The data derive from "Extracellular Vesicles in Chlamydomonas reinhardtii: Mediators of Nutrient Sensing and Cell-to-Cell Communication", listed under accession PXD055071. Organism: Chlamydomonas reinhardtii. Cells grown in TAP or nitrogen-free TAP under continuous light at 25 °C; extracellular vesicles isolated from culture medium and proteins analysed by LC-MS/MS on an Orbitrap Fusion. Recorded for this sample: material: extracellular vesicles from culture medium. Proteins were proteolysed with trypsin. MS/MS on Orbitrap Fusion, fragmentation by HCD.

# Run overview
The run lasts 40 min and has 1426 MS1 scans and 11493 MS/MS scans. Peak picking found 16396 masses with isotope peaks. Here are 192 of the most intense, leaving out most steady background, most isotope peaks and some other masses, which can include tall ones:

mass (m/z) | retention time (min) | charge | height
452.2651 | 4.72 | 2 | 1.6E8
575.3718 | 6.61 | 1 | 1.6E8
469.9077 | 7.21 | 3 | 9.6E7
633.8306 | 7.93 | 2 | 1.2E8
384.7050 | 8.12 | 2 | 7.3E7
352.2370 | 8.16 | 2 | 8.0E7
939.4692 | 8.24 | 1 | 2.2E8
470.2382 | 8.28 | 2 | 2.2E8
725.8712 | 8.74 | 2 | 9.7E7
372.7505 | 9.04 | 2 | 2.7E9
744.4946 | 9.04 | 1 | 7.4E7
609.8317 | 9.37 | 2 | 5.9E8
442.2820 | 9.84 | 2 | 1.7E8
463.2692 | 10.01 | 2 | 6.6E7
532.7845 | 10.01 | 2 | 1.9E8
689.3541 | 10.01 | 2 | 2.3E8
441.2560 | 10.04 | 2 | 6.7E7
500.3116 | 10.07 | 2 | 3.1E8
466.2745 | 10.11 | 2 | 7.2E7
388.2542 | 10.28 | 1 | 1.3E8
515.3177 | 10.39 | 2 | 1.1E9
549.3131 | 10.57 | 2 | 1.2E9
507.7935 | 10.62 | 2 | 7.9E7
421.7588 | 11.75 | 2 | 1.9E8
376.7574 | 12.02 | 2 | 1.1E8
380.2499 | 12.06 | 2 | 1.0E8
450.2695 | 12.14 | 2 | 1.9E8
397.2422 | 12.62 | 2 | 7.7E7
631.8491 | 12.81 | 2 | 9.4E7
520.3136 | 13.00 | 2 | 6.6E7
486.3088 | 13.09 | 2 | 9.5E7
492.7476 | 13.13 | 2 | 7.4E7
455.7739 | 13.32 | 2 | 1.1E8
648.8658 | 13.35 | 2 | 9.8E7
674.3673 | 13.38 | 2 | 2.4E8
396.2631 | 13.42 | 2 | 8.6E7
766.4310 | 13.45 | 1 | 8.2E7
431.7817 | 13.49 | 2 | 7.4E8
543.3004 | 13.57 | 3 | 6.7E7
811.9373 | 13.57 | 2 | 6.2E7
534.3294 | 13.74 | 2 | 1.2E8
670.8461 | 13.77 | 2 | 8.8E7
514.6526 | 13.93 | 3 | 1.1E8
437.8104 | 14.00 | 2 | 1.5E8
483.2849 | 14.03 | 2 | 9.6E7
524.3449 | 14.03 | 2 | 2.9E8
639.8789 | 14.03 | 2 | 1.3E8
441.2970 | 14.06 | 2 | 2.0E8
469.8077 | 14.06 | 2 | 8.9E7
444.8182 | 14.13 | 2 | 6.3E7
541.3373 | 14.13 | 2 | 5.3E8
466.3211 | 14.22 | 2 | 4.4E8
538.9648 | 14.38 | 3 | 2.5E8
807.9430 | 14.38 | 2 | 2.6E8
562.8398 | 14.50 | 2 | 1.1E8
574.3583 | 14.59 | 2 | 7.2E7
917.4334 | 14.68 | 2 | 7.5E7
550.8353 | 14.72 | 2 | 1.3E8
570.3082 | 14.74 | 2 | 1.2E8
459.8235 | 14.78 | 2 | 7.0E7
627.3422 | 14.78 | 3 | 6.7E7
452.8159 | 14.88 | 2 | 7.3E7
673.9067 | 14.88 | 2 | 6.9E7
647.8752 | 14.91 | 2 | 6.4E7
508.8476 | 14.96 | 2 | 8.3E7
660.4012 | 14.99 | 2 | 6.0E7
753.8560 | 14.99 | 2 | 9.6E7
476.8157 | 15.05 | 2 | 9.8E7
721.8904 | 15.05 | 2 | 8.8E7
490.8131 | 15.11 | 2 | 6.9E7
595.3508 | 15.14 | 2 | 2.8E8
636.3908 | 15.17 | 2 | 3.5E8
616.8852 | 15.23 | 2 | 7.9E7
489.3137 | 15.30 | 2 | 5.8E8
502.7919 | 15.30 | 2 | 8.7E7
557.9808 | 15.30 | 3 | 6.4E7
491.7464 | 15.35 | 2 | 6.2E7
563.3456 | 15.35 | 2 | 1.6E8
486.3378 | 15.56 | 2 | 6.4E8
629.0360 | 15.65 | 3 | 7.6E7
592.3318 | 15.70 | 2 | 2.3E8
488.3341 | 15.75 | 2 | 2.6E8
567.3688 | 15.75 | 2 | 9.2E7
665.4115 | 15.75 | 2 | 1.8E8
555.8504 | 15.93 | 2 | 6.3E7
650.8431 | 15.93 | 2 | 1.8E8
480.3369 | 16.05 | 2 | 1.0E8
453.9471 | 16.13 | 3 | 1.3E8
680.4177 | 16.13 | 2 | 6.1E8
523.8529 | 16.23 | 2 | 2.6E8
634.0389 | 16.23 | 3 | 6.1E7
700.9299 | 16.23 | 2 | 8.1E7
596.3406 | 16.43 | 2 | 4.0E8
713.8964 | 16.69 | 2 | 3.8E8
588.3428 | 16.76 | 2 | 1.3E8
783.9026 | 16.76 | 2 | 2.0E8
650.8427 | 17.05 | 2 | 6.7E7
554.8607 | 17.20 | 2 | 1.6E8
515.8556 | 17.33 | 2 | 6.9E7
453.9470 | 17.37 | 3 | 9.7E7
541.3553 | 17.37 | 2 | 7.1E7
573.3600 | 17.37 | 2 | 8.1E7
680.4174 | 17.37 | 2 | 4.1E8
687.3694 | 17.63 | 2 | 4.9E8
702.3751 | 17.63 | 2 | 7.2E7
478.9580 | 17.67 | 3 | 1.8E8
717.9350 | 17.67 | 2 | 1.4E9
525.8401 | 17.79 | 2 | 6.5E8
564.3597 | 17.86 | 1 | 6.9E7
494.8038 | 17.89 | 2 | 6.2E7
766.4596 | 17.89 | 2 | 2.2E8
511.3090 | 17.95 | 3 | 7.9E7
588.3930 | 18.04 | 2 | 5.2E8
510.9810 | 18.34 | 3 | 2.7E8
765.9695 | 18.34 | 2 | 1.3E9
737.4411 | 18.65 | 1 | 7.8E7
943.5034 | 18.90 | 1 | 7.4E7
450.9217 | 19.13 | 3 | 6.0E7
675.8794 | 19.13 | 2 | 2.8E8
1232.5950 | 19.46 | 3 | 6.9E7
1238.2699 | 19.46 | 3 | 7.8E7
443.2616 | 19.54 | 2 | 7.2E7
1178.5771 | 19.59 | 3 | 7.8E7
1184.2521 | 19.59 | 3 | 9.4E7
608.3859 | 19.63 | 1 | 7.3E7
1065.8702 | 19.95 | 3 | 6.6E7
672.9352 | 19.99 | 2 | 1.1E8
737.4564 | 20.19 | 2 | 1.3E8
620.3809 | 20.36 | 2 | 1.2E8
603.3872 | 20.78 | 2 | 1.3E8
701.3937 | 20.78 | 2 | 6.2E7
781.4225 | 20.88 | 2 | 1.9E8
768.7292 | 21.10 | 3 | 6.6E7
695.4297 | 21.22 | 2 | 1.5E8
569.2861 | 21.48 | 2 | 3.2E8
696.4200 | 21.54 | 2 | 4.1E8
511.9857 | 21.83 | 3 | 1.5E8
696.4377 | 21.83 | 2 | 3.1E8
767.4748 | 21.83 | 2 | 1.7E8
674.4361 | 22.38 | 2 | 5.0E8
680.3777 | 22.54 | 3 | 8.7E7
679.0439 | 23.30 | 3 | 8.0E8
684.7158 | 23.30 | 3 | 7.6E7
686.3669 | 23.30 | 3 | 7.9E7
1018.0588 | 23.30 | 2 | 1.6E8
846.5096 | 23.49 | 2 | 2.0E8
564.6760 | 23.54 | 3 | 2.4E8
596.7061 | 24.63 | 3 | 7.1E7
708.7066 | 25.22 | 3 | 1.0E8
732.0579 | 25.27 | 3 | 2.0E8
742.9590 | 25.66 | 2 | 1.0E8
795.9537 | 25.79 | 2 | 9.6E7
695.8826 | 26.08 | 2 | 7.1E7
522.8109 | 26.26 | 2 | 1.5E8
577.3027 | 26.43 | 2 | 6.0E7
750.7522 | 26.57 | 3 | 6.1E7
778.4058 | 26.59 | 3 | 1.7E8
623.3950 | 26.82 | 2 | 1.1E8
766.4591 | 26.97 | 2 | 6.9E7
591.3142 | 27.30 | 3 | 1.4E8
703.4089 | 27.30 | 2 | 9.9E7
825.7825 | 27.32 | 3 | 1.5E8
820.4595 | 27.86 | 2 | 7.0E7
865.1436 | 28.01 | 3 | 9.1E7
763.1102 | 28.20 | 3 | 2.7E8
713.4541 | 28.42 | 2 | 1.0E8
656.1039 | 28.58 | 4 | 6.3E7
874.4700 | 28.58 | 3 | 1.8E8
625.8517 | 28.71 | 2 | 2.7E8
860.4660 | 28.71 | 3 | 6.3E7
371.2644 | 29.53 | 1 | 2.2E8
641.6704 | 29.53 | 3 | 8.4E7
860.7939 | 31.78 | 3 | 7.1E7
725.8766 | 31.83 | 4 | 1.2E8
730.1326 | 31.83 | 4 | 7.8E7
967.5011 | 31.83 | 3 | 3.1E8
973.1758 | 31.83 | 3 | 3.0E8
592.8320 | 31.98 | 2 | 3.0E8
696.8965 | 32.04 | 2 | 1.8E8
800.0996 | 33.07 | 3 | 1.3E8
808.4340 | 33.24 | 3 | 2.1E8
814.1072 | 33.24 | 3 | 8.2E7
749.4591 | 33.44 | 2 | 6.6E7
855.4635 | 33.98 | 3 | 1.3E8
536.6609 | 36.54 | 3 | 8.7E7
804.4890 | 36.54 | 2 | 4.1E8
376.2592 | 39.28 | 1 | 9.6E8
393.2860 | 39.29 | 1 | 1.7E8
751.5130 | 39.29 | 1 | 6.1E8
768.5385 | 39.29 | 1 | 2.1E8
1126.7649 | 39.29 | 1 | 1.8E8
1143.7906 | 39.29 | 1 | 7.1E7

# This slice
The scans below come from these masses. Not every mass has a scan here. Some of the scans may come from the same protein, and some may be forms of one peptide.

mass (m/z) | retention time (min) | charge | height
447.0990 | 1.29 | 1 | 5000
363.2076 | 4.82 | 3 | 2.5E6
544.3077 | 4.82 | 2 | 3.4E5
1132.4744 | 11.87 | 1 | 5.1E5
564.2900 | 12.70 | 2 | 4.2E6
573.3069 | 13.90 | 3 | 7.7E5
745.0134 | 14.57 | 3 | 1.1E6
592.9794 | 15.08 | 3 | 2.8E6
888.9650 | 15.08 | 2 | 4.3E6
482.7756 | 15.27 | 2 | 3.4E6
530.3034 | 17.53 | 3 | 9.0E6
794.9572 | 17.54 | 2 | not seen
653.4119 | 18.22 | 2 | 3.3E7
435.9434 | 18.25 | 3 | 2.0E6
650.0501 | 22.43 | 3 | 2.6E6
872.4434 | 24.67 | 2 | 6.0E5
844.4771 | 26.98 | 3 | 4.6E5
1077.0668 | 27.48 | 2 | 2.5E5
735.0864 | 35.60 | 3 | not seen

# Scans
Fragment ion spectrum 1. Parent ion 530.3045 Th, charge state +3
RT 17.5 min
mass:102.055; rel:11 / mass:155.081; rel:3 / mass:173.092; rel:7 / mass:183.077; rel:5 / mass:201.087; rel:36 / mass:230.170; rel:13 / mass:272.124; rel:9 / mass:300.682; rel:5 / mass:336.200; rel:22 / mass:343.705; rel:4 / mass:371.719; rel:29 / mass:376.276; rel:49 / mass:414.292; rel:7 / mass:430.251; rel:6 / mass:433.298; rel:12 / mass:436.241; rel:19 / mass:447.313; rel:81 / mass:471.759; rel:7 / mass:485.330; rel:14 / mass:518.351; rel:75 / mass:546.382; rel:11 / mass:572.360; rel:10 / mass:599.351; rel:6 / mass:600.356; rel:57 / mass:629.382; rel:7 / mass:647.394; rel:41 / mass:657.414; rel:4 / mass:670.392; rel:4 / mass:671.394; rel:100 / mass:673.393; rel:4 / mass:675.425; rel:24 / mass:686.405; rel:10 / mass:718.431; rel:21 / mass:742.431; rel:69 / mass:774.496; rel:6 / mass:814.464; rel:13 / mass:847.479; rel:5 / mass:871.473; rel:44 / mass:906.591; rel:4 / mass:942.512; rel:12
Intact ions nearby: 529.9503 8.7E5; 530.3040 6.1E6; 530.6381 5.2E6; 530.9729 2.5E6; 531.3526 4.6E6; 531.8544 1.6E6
Marked peaks:
102.06 imm E
173.09 int(AE-CO)
183.08 int(AE-H2O)
201.09 int(AE)
230.17 tag ion
272.12 int(AAE)
376.28 y1
430.25 b2
447.31 y2
518.35 y3
572.36 a4
600.36 b4
629.38 y4-H2O
647.39 y4
671.39 b5
718.43 y5
742.43 b6
847.48 y6
871.47 b7
942.51 b8
Ranked matches:
1. [TMT6plex]-EAVAAAEAEAAK[TMT6plex]	99%

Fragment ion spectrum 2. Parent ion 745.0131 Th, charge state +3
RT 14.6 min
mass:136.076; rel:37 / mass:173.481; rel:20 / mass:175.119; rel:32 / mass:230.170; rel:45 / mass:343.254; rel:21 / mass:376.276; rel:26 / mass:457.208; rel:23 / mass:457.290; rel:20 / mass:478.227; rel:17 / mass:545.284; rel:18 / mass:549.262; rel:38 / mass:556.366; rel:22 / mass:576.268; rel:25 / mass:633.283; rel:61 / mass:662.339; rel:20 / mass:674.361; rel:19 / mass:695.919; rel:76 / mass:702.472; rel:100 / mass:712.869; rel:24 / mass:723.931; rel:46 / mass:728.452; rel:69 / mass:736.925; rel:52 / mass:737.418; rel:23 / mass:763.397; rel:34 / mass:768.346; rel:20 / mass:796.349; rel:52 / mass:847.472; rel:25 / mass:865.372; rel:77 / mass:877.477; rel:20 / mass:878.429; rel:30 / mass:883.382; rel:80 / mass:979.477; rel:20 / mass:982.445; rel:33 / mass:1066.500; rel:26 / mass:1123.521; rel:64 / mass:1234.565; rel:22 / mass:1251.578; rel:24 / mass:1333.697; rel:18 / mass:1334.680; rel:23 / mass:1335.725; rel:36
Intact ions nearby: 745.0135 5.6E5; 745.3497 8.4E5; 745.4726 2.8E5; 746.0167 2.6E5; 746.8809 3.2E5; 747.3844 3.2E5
Marked peaks:
136.08 imm Y
175.12 y1
230.17 tag ion
478.23 y4
549.26 y5
576.27 b3
633.28 b4
662.34 y6
763.40 y7
796.35 b5
865.37 b6-H2O
878.43 y8
883.38 b6
979.48 y9
982.45 b7
1066.50 y10
1123.52 y11
1234.57 y12-NH3
1251.58 y12
Ranked matches:
1. [TMT6plex]-AC[Carbamidomethyl]DGYSVQGSTDTLATSDR	99%

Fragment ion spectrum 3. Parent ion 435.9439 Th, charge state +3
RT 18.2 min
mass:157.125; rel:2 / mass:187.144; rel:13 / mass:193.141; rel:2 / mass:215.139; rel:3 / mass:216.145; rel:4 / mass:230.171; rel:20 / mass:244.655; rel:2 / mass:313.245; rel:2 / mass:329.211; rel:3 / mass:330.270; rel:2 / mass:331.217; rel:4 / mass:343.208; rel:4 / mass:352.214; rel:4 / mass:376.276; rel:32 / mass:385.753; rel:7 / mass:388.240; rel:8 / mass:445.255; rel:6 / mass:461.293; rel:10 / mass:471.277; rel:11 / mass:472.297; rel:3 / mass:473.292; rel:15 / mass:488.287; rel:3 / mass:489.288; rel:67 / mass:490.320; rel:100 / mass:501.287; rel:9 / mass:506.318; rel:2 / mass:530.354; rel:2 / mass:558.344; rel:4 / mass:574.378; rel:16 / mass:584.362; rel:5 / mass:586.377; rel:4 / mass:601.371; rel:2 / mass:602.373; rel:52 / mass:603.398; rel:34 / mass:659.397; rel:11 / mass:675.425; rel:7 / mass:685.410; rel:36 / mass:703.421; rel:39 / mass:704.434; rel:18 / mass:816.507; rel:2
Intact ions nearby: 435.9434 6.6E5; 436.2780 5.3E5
Marked peaks:
187.14 int(TL-CO)
215.14 int(TL)
230.17 tag ion
331.22 b1
376.28 y1
388.24 b2
461.29 a3
471.28 b3-H2O
473.29 y2-NH3
489.29 b3
490.32 y2
574.38 a4
584.36 b4-H2O
586.38 y3-NH3
602.37 b4
603.40 y3
675.43 a5
685.41 b5-H2O
703.42 b5
816.51 b6
Ranked matches:
1. [TMT6plex]-TGTLTLNK[TMT6plex]	99%

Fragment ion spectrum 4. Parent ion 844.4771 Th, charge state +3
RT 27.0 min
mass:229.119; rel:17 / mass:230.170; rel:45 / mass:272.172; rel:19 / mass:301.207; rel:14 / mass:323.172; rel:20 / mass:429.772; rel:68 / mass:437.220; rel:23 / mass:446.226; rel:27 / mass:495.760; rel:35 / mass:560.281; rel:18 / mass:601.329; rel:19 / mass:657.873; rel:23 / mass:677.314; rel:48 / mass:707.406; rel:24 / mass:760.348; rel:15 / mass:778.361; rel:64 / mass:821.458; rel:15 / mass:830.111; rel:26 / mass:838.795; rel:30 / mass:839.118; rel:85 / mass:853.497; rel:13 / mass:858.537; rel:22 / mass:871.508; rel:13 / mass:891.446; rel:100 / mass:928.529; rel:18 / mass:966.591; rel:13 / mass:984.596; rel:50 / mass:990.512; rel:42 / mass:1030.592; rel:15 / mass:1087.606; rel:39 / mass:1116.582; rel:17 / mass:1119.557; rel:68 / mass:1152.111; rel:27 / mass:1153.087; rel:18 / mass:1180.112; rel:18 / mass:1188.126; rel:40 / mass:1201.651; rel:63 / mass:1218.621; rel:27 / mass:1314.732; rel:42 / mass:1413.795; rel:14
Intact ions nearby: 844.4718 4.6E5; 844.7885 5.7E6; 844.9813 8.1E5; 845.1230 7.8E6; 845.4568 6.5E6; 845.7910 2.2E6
Marked peaks: nothing assigned
Ranked matches: unidentified

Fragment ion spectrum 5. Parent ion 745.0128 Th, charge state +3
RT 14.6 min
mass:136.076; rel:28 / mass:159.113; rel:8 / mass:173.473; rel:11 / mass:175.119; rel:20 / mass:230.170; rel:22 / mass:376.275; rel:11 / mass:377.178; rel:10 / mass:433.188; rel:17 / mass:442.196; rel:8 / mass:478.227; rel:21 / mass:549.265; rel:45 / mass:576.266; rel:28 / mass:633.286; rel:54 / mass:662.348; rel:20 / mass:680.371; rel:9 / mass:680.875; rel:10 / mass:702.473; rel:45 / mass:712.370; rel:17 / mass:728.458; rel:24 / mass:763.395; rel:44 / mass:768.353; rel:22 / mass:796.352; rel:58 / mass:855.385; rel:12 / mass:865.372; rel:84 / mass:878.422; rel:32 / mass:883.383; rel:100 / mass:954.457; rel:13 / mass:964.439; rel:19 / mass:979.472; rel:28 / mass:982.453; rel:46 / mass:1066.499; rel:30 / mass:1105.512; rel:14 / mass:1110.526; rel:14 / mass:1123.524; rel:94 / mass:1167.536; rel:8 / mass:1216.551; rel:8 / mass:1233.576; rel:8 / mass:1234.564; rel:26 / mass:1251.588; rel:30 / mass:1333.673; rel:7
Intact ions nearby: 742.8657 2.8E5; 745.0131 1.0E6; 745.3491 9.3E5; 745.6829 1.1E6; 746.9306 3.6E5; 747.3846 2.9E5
Same precursor as scan 2 and at about the same time. Recurring here: scan 2's y5, y6, y7, y8, y9, y10, y11 and y12.
Marked peaks:
136.08 imm Y
175.12 y1
230.17 tag ion
377.18 y3
478.23 y4
549.27 y5
576.27 b3
633.29 b4
662.35 y6
763.40 y7
768.35 a5
796.35 b5
855.39 a6
865.37 b6-H2O
878.42 y8
883.38 b6
954.46 a7
964.44 b7-H2O
979.47 y9
982.45 b7
1066.50 y10
1105.51 y11-H2O
1123.52 y11
1167.54 b9
1233.58 y12-H2O
1234.56 y12-NH3
1251.59 y12
Ranked matches:
1. [TMT6plex]-AC[Carbamidomethyl]DGYSVQGSTDTLATSDR	99%

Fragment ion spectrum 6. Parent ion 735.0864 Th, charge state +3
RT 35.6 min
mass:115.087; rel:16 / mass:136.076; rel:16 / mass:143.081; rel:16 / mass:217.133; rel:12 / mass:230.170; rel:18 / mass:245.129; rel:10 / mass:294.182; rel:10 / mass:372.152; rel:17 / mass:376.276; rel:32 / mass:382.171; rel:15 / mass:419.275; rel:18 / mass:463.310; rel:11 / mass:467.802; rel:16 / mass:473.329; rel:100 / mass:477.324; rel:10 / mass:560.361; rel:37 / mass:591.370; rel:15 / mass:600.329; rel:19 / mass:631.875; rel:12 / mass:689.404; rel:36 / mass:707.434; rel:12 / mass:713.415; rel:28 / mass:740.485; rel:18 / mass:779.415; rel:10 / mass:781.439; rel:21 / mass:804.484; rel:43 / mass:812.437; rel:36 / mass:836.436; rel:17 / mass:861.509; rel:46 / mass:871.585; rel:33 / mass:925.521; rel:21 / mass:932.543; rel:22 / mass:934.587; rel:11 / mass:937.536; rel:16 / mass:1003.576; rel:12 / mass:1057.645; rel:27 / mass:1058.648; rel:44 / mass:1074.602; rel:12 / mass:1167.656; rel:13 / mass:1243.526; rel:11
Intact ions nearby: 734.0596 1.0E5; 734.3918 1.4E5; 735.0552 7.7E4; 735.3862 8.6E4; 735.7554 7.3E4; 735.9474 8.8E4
Marked peaks:
230.17 tag ion
376.28 y1
463.31 y2
591.37 y3
781.44 y4
812.44 b6
925.52 b7
937.54 y6
1167.66 b9
Ranked matches:
1. [TMT6plex]-GAPEIDLLEVGVW[Trp->Kynurenin]QSK[TMT6plex]	90%

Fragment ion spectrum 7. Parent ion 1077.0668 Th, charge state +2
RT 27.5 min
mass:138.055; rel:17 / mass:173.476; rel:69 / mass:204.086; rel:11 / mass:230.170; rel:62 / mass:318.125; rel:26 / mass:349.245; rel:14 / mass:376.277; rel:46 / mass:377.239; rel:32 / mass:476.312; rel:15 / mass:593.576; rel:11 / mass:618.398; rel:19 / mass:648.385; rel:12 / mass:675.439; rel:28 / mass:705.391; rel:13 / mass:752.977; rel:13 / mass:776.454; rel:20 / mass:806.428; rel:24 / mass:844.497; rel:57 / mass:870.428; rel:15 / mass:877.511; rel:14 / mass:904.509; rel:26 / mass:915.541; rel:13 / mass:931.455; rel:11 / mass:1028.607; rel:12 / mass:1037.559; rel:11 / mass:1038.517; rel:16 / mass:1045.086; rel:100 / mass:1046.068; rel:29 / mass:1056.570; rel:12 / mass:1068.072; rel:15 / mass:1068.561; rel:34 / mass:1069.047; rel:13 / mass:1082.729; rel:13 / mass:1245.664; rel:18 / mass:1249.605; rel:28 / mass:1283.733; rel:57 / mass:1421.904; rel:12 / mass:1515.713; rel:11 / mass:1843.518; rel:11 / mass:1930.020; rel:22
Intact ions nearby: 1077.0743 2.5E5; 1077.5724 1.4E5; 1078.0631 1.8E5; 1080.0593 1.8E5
Marked peaks:
230.17 tag ion
349.25 a1
376.28 y1
377.24 b1
476.31 b2
648.39 b4
675.44 y3
776.45 b5
877.51 y5
904.51 b6
1068.07 precursor-H2O++
1068.56 precursor-NH3++
1249.61 y8
Ranked matches:
1. [TMT6plex]-FVTAQQPDC[Carbamidomethyl]SDWIK[TMT6plex]	70%

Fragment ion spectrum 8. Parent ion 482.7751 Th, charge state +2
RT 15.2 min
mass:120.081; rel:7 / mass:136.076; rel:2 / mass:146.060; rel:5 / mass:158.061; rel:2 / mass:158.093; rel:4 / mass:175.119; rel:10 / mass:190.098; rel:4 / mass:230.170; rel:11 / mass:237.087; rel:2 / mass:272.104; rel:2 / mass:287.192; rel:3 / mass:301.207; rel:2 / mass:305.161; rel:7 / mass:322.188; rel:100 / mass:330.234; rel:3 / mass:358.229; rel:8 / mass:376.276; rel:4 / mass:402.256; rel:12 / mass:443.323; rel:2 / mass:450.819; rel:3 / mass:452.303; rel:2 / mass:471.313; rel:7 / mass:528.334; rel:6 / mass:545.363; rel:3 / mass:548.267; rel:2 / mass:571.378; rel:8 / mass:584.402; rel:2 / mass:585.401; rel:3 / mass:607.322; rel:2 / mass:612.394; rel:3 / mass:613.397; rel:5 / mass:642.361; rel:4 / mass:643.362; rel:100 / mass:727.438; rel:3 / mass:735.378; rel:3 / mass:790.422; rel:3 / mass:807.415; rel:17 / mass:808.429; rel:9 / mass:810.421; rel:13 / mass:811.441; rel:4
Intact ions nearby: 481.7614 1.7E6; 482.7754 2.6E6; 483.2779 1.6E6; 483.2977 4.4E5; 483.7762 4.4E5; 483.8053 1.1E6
Marked peaks:
120.08 imm F
158.09 y1-NH3
175.12 y1
230.17 tag ion
287.19 b1
305.16 y2-NH3
322.19 y2
330.23 a2
358.23 b2
443.32 a3
471.31 b3
528.33 b4
607.32 y5
643.36 b5
Ranked matches:
1. [TMT6plex]-GALGDFR	98%

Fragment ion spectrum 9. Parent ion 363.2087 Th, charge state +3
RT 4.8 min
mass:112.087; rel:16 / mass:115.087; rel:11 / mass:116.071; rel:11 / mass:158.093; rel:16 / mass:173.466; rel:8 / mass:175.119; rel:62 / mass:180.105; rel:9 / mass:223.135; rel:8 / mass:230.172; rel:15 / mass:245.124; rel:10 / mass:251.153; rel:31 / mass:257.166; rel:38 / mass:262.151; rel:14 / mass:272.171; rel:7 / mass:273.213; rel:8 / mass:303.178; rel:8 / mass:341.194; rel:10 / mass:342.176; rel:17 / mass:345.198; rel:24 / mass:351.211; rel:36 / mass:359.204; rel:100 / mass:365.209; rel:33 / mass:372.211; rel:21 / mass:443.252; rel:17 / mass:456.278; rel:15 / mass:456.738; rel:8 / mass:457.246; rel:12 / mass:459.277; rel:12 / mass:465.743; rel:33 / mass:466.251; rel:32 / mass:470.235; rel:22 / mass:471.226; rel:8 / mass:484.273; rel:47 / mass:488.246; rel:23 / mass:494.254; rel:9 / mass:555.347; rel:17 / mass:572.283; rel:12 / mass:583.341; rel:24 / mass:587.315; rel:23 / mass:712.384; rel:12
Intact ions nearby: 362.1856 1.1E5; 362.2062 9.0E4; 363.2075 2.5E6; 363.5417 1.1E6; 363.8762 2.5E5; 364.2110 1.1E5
Marked peaks:
112.09 imm R-NH3
158.09 y1-NH3
175.12 y1
180.11 y3++
230.17 tag ion
245.12 y2-NH3
251.15 b2++
262.15 y2
341.19 y3-H2O
342.18 y3-NH3
345.20 b1
359.20 y3
365.21 b4++
372.21 y6++
470.24 y4-H2O
484.27 b2-NH3
488.25 y4
583.34 b3-NH3
587.32 y5
712.38 b4-NH3
Ranked matches:
1. [TMT6plex]-DRVEPSR	99%

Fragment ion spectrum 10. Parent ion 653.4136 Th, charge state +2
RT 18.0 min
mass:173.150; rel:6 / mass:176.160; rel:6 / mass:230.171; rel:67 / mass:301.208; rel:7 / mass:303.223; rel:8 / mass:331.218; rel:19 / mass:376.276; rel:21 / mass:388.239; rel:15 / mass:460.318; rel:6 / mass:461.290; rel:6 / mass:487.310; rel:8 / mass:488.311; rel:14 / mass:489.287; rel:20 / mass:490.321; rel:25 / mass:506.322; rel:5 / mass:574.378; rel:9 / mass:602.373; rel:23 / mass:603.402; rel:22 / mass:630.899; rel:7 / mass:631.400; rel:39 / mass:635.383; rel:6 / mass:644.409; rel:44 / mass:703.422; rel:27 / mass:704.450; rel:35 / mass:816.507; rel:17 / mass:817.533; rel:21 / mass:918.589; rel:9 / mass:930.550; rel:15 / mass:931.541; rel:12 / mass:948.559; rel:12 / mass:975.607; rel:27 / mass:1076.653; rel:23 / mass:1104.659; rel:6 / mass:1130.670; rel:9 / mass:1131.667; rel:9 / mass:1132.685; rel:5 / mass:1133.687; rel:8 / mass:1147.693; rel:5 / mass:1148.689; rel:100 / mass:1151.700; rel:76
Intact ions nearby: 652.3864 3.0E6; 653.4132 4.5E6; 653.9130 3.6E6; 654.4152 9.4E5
The same neutral mass as scan 3, at another charge and at about the same time. The peaks in common include scan 3's b2, b3, b4, b5, b6, y1, y2 and y3.
Marked peaks:
230.17 tag ion
303.22 a1
331.22 b1
376.28 y1
388.24 b2
461.29 a3
488.31 y7++
489.29 b3
490.32 y2
574.38 a4
602.37 b4
603.40 y3
644.41 precursor-H2O++
703.42 b5
704.45 y4
816.51 b6
817.53 y5
918.59 y6
930.55 b7
975.61 y7
Ranked matches:
1. [TMT6plex]-TGTLTLNK[TMT6plex]	99%

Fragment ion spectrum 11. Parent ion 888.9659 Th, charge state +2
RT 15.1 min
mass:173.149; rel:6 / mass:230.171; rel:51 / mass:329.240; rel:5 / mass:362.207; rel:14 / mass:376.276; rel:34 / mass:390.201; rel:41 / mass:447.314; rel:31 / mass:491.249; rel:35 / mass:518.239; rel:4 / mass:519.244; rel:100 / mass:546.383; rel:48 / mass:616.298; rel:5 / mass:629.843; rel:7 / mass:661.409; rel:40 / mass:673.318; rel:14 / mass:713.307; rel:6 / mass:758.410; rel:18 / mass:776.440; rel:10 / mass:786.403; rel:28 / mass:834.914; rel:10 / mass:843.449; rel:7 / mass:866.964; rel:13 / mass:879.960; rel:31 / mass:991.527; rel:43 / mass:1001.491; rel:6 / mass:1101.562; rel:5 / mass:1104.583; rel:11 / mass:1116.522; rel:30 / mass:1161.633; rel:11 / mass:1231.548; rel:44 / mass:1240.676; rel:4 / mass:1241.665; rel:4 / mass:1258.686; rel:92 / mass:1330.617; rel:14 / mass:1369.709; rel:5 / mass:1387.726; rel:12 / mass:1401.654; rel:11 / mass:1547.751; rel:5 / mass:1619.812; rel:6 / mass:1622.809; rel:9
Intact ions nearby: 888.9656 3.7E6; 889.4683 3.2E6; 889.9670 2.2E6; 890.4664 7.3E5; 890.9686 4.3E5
Marked peaks:
230.17 tag ion
362.21 a1
376.28 y1
390.20 b1
447.31 y2
491.25 a2
519.24 b2
546.38 y3
616.30 b3
629.84 y10++
661.41 y4
673.32 b4
758.41 a5
776.44 y5
786.40 b5
879.96 precursor-H2O++
991.53 y7
1001.49 b7
1116.52 b8
1161.63 y9
1231.55 b9
1240.68 y10-H2O
1241.67 y10-NH3
1258.69 y10
1330.62 b10
1369.71 y11-H2O
1387.73 y11
1401.65 b11
Ranked matches:
1. [TMT6plex]-C[Carbamidomethyl]EPGITNDDVAK[TMT6plex]	99%

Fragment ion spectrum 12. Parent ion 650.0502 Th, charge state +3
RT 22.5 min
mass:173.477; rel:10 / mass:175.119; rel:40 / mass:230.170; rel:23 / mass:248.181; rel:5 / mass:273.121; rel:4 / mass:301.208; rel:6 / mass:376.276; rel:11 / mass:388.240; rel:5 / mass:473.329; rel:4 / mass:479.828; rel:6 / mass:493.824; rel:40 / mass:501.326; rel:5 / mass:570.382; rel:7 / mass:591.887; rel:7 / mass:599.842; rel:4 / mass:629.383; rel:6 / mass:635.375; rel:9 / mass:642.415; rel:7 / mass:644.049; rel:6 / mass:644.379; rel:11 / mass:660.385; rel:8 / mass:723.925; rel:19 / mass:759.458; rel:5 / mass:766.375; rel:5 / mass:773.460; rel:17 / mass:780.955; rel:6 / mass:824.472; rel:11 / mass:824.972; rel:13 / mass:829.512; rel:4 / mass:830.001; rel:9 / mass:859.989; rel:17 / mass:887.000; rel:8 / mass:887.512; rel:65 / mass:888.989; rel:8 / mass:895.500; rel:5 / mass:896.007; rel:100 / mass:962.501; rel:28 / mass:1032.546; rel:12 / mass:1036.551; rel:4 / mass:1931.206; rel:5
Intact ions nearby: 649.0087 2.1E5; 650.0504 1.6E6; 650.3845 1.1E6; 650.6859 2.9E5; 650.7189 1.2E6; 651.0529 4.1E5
Marked peaks:
175.12 y1
230.17 tag ion
273.12 y2-NH3
301.21 b1
388.24 b2
473.33 a3
493.82 b5++
501.33 b3
591.89 b7++
629.38 b4
642.42 b8++
644.05 precursor-H2O+++
644.38 precursor-NH3+++
660.39 y9++
723.93 b9++
766.38 y6
773.46 b10++
780.96 y11++
824.47 y12++
824.97 y12++ 13C
830.00 b11++
887.51 b12++
962.50 y8
Ranked matches:
1. [TMT6plex]-ASIQK[TMT6plex]PVTM[Dioxidation]VLDR	90%

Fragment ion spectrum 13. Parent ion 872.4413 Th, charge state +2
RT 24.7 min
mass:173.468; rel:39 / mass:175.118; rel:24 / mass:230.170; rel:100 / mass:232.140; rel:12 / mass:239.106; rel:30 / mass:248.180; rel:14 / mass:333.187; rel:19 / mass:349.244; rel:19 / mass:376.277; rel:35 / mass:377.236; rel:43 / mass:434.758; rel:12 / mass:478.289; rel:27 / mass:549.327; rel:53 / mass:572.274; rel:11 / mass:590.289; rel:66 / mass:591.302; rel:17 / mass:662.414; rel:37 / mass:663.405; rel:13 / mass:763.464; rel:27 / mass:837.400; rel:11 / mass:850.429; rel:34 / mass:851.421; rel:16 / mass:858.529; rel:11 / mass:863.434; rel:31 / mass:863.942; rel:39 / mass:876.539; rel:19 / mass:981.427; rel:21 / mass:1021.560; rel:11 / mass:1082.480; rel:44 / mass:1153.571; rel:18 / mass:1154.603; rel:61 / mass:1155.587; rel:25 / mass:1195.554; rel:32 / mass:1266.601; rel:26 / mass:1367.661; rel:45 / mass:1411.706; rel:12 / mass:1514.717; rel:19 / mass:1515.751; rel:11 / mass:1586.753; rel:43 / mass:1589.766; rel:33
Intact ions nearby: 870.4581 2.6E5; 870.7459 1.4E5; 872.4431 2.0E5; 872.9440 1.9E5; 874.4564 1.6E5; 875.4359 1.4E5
Marked peaks:
175.12 y1
230.17 tag ion
232.14 y2
333.19 y3
349.24 a1
377.24 b1
478.29 b2
549.33 b3
572.27 y5-H2O
590.29 y5
662.41 b4
763.46 b5
858.53 b6-H2O
863.43 precursor-H2O++
863.94 precursor-NH3++
876.54 b6
981.43 y8
1021.56 b7-H2O
1082.48 y9
1154.60 b8
1195.55 y10
1266.60 y11
1367.66 y12
1411.71 b10
Ranked matches:
1. [TMT6plex]-FTAITLM[Dioxidation]DQETGR	85%

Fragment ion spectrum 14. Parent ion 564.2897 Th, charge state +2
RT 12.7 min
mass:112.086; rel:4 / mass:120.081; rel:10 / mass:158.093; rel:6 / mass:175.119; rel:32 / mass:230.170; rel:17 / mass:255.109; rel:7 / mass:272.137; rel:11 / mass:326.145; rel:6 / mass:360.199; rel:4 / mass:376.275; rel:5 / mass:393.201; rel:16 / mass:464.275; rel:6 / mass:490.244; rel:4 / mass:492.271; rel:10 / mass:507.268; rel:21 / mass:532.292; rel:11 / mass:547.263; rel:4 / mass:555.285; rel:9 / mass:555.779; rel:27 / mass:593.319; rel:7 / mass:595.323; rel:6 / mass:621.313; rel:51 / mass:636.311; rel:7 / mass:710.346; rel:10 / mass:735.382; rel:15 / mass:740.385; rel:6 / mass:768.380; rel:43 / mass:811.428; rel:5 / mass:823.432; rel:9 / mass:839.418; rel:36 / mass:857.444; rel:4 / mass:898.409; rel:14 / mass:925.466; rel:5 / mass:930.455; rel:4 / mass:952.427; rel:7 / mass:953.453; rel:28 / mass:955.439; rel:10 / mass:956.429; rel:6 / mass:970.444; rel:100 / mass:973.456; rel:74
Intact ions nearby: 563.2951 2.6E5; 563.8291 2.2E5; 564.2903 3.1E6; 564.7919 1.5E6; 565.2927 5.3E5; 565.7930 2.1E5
Marked peaks:
112.09 imm R-NH3
120.08 imm F
158.09 y1-NH3
175.12 y1
230.17 tag ion
272.14 y2-NH3
360.20 y3
393.20 b1
464.28 a2
490.24 y4-NH3
492.27 b2
507.27 y4
555.29 precursor-H2O++
555.78 precursor-NH3++
593.32 a3
621.31 b3
636.31 y5
735.38 y6
740.39 a4
768.38 b4
811.43 a5
839.42 b5
925.47 a6
953.45 b6
Ranked matches:
1. [TMT6plex]-M[Dioxidation]VEFANR	90%

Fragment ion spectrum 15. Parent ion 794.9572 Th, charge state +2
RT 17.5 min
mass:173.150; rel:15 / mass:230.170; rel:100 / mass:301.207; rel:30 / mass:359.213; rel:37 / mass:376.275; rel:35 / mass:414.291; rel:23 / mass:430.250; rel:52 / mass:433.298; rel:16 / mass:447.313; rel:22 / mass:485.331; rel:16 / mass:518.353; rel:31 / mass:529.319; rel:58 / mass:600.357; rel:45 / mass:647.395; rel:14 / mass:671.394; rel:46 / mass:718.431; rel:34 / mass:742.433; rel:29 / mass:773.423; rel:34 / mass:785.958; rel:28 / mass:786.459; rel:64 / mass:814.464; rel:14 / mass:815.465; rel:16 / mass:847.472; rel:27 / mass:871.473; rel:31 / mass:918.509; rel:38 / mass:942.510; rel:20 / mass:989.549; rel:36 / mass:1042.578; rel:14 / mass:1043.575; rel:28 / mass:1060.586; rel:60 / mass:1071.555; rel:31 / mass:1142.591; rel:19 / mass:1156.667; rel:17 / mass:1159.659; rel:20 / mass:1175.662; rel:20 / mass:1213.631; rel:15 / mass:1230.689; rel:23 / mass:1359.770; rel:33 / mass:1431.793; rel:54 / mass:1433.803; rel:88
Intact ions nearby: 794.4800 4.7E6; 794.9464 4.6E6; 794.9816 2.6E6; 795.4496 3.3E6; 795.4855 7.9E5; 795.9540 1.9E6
The same neutral mass as scan 1, in a different charge state and at about the same time. Shared peaks include scan 1's b7, b8, y1, y2, y3, y4, y5 and y6.
Marked peaks:
230.17 tag ion
359.21 b1
376.28 y1
430.25 b2
447.31 y2
518.35 y3
529.32 b3
600.36 b4
647.40 y4
671.39 b5
718.43 y5
742.43 b6
847.47 y6
871.47 b7
918.51 y7
942.51 b8
989.55 y8
1042.58 y9-H2O
1060.59 y9
1071.56 b9
1142.59 b10
1159.66 y10
1213.63 b11
1230.69 y11
Ranked matches:
1. [TMT6plex]-EAVAAAEAEAAK[TMT6plex]	90%

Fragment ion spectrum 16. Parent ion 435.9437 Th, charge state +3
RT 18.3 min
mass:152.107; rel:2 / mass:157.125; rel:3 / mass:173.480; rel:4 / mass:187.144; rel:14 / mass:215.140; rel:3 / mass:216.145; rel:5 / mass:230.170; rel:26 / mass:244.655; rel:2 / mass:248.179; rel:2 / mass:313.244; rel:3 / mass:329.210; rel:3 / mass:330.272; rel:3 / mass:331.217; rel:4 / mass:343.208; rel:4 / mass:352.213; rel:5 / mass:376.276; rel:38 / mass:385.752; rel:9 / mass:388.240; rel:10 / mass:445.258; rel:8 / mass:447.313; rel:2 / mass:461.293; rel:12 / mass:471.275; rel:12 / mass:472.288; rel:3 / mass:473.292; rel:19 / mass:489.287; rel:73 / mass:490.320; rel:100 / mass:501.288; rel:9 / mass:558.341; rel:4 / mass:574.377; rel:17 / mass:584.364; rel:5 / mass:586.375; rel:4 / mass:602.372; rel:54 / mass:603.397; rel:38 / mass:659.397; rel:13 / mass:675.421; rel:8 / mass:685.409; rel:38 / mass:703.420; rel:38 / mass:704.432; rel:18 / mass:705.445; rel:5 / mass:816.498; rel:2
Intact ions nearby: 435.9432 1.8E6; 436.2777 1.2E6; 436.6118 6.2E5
Same precursor as scan 3 and at about the same time. Shared peaks include that scan's b2, b3, b4, b5, b6, y1, y2 and y3.
Marked peaks:
187.14 int(TL-CO)
215.14 int(TL)
230.17 tag ion
331.22 b1
376.28 y1
388.24 b2
461.29 a3
471.28 b3-H2O
473.29 y2-NH3
489.29 b3
490.32 y2
574.38 a4
584.36 b4-H2O
586.38 y3-NH3
602.37 b4
603.40 y3
675.42 a5
685.41 b5-H2O
703.42 b5
816.50 b6
Ranked matches:
1. [TMT6plex]-TGTLTLNK[TMT6plex]	99%

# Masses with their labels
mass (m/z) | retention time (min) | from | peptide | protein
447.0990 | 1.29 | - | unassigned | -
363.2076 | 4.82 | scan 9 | [TMT6plex]-DRVEPSR | PMA2
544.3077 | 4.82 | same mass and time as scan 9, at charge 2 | [TMT6plex]-DRVEPSR | PMA2
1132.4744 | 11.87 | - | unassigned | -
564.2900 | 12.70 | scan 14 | [TMT6plex]-M[Dioxidation]VEFANR | PMA2
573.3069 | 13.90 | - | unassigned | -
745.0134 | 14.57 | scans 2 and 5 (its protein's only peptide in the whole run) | [TMT6plex]-AC[Carbamidomethyl]DGYSVQGSTDTLATSDR | Pherophorin domain-containing protein (A0A2K3CXE4) (rests on one peptide)
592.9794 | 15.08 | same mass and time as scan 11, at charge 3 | [TMT6plex]-C[Carbamidomethyl]EPGITNDDVAK[TMT6plex] | PMA2
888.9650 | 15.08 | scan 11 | [TMT6plex]-C[Carbamidomethyl]EPGITNDDVAK[TMT6plex] | PMA2
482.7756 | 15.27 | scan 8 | [TMT6plex]-GALGDFR | PMA2
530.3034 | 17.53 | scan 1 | [TMT6plex]-EAVAAAEAEAAK[TMT6plex] | GH16 domain-containing protein (A0A2K3D2P5)
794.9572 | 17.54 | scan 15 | [TMT6plex]-EAVAAAEAEAAK[TMT6plex] | GH16 domain-containing protein (A0A2K3D2P5)
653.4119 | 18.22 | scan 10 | [TMT6plex]-TGTLTLNK[TMT6plex] | PMA2
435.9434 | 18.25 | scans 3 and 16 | [TMT6plex]-TGTLTLNK[TMT6plex] | PMA2
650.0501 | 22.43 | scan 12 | [TMT6plex]-ASIQK[TMT6plex]PVTM[Dioxidation]VLDR | PMA2
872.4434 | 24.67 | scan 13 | [TMT6plex]-FTAITLM[Dioxidation]DQETGR | PMA2
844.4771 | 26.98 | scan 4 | unassigned | -
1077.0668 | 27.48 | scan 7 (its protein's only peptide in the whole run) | [TMT6plex]-FVTAQQPDC[Carbamidomethyl]SDWIK[TMT6plex] (uncertain) | Glucose-6-phosphate 1-epimerase (A0A2K3DSM7), if the peptide is right (rests on one peptide)
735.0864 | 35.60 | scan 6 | [TMT6plex]-GAPEIDLLEVGVW[Trp->Kynurenin]QSK[TMT6plex] | GH16 domain-containing protein (A0A2K3D2P5)

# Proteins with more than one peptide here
- Scans 1, 6 and 15: 2 peptides of GH16 domain-containing protein (CHLRE_12g509200v5, A0A2K3D2P5). These scans cover residues 168-183 and 449-460 of its 534 residues.
- Scans 3, 8, 9, 10, 11, 12, 13, 14 and 16: 7 peptides of Plasma membrane ATPase (PMA2, Q93Z22). These scans cover residues 349-356, 367-378, 424-436, 466-472, 562-568, 712-718 and 1010-1022 of its 1081 residues.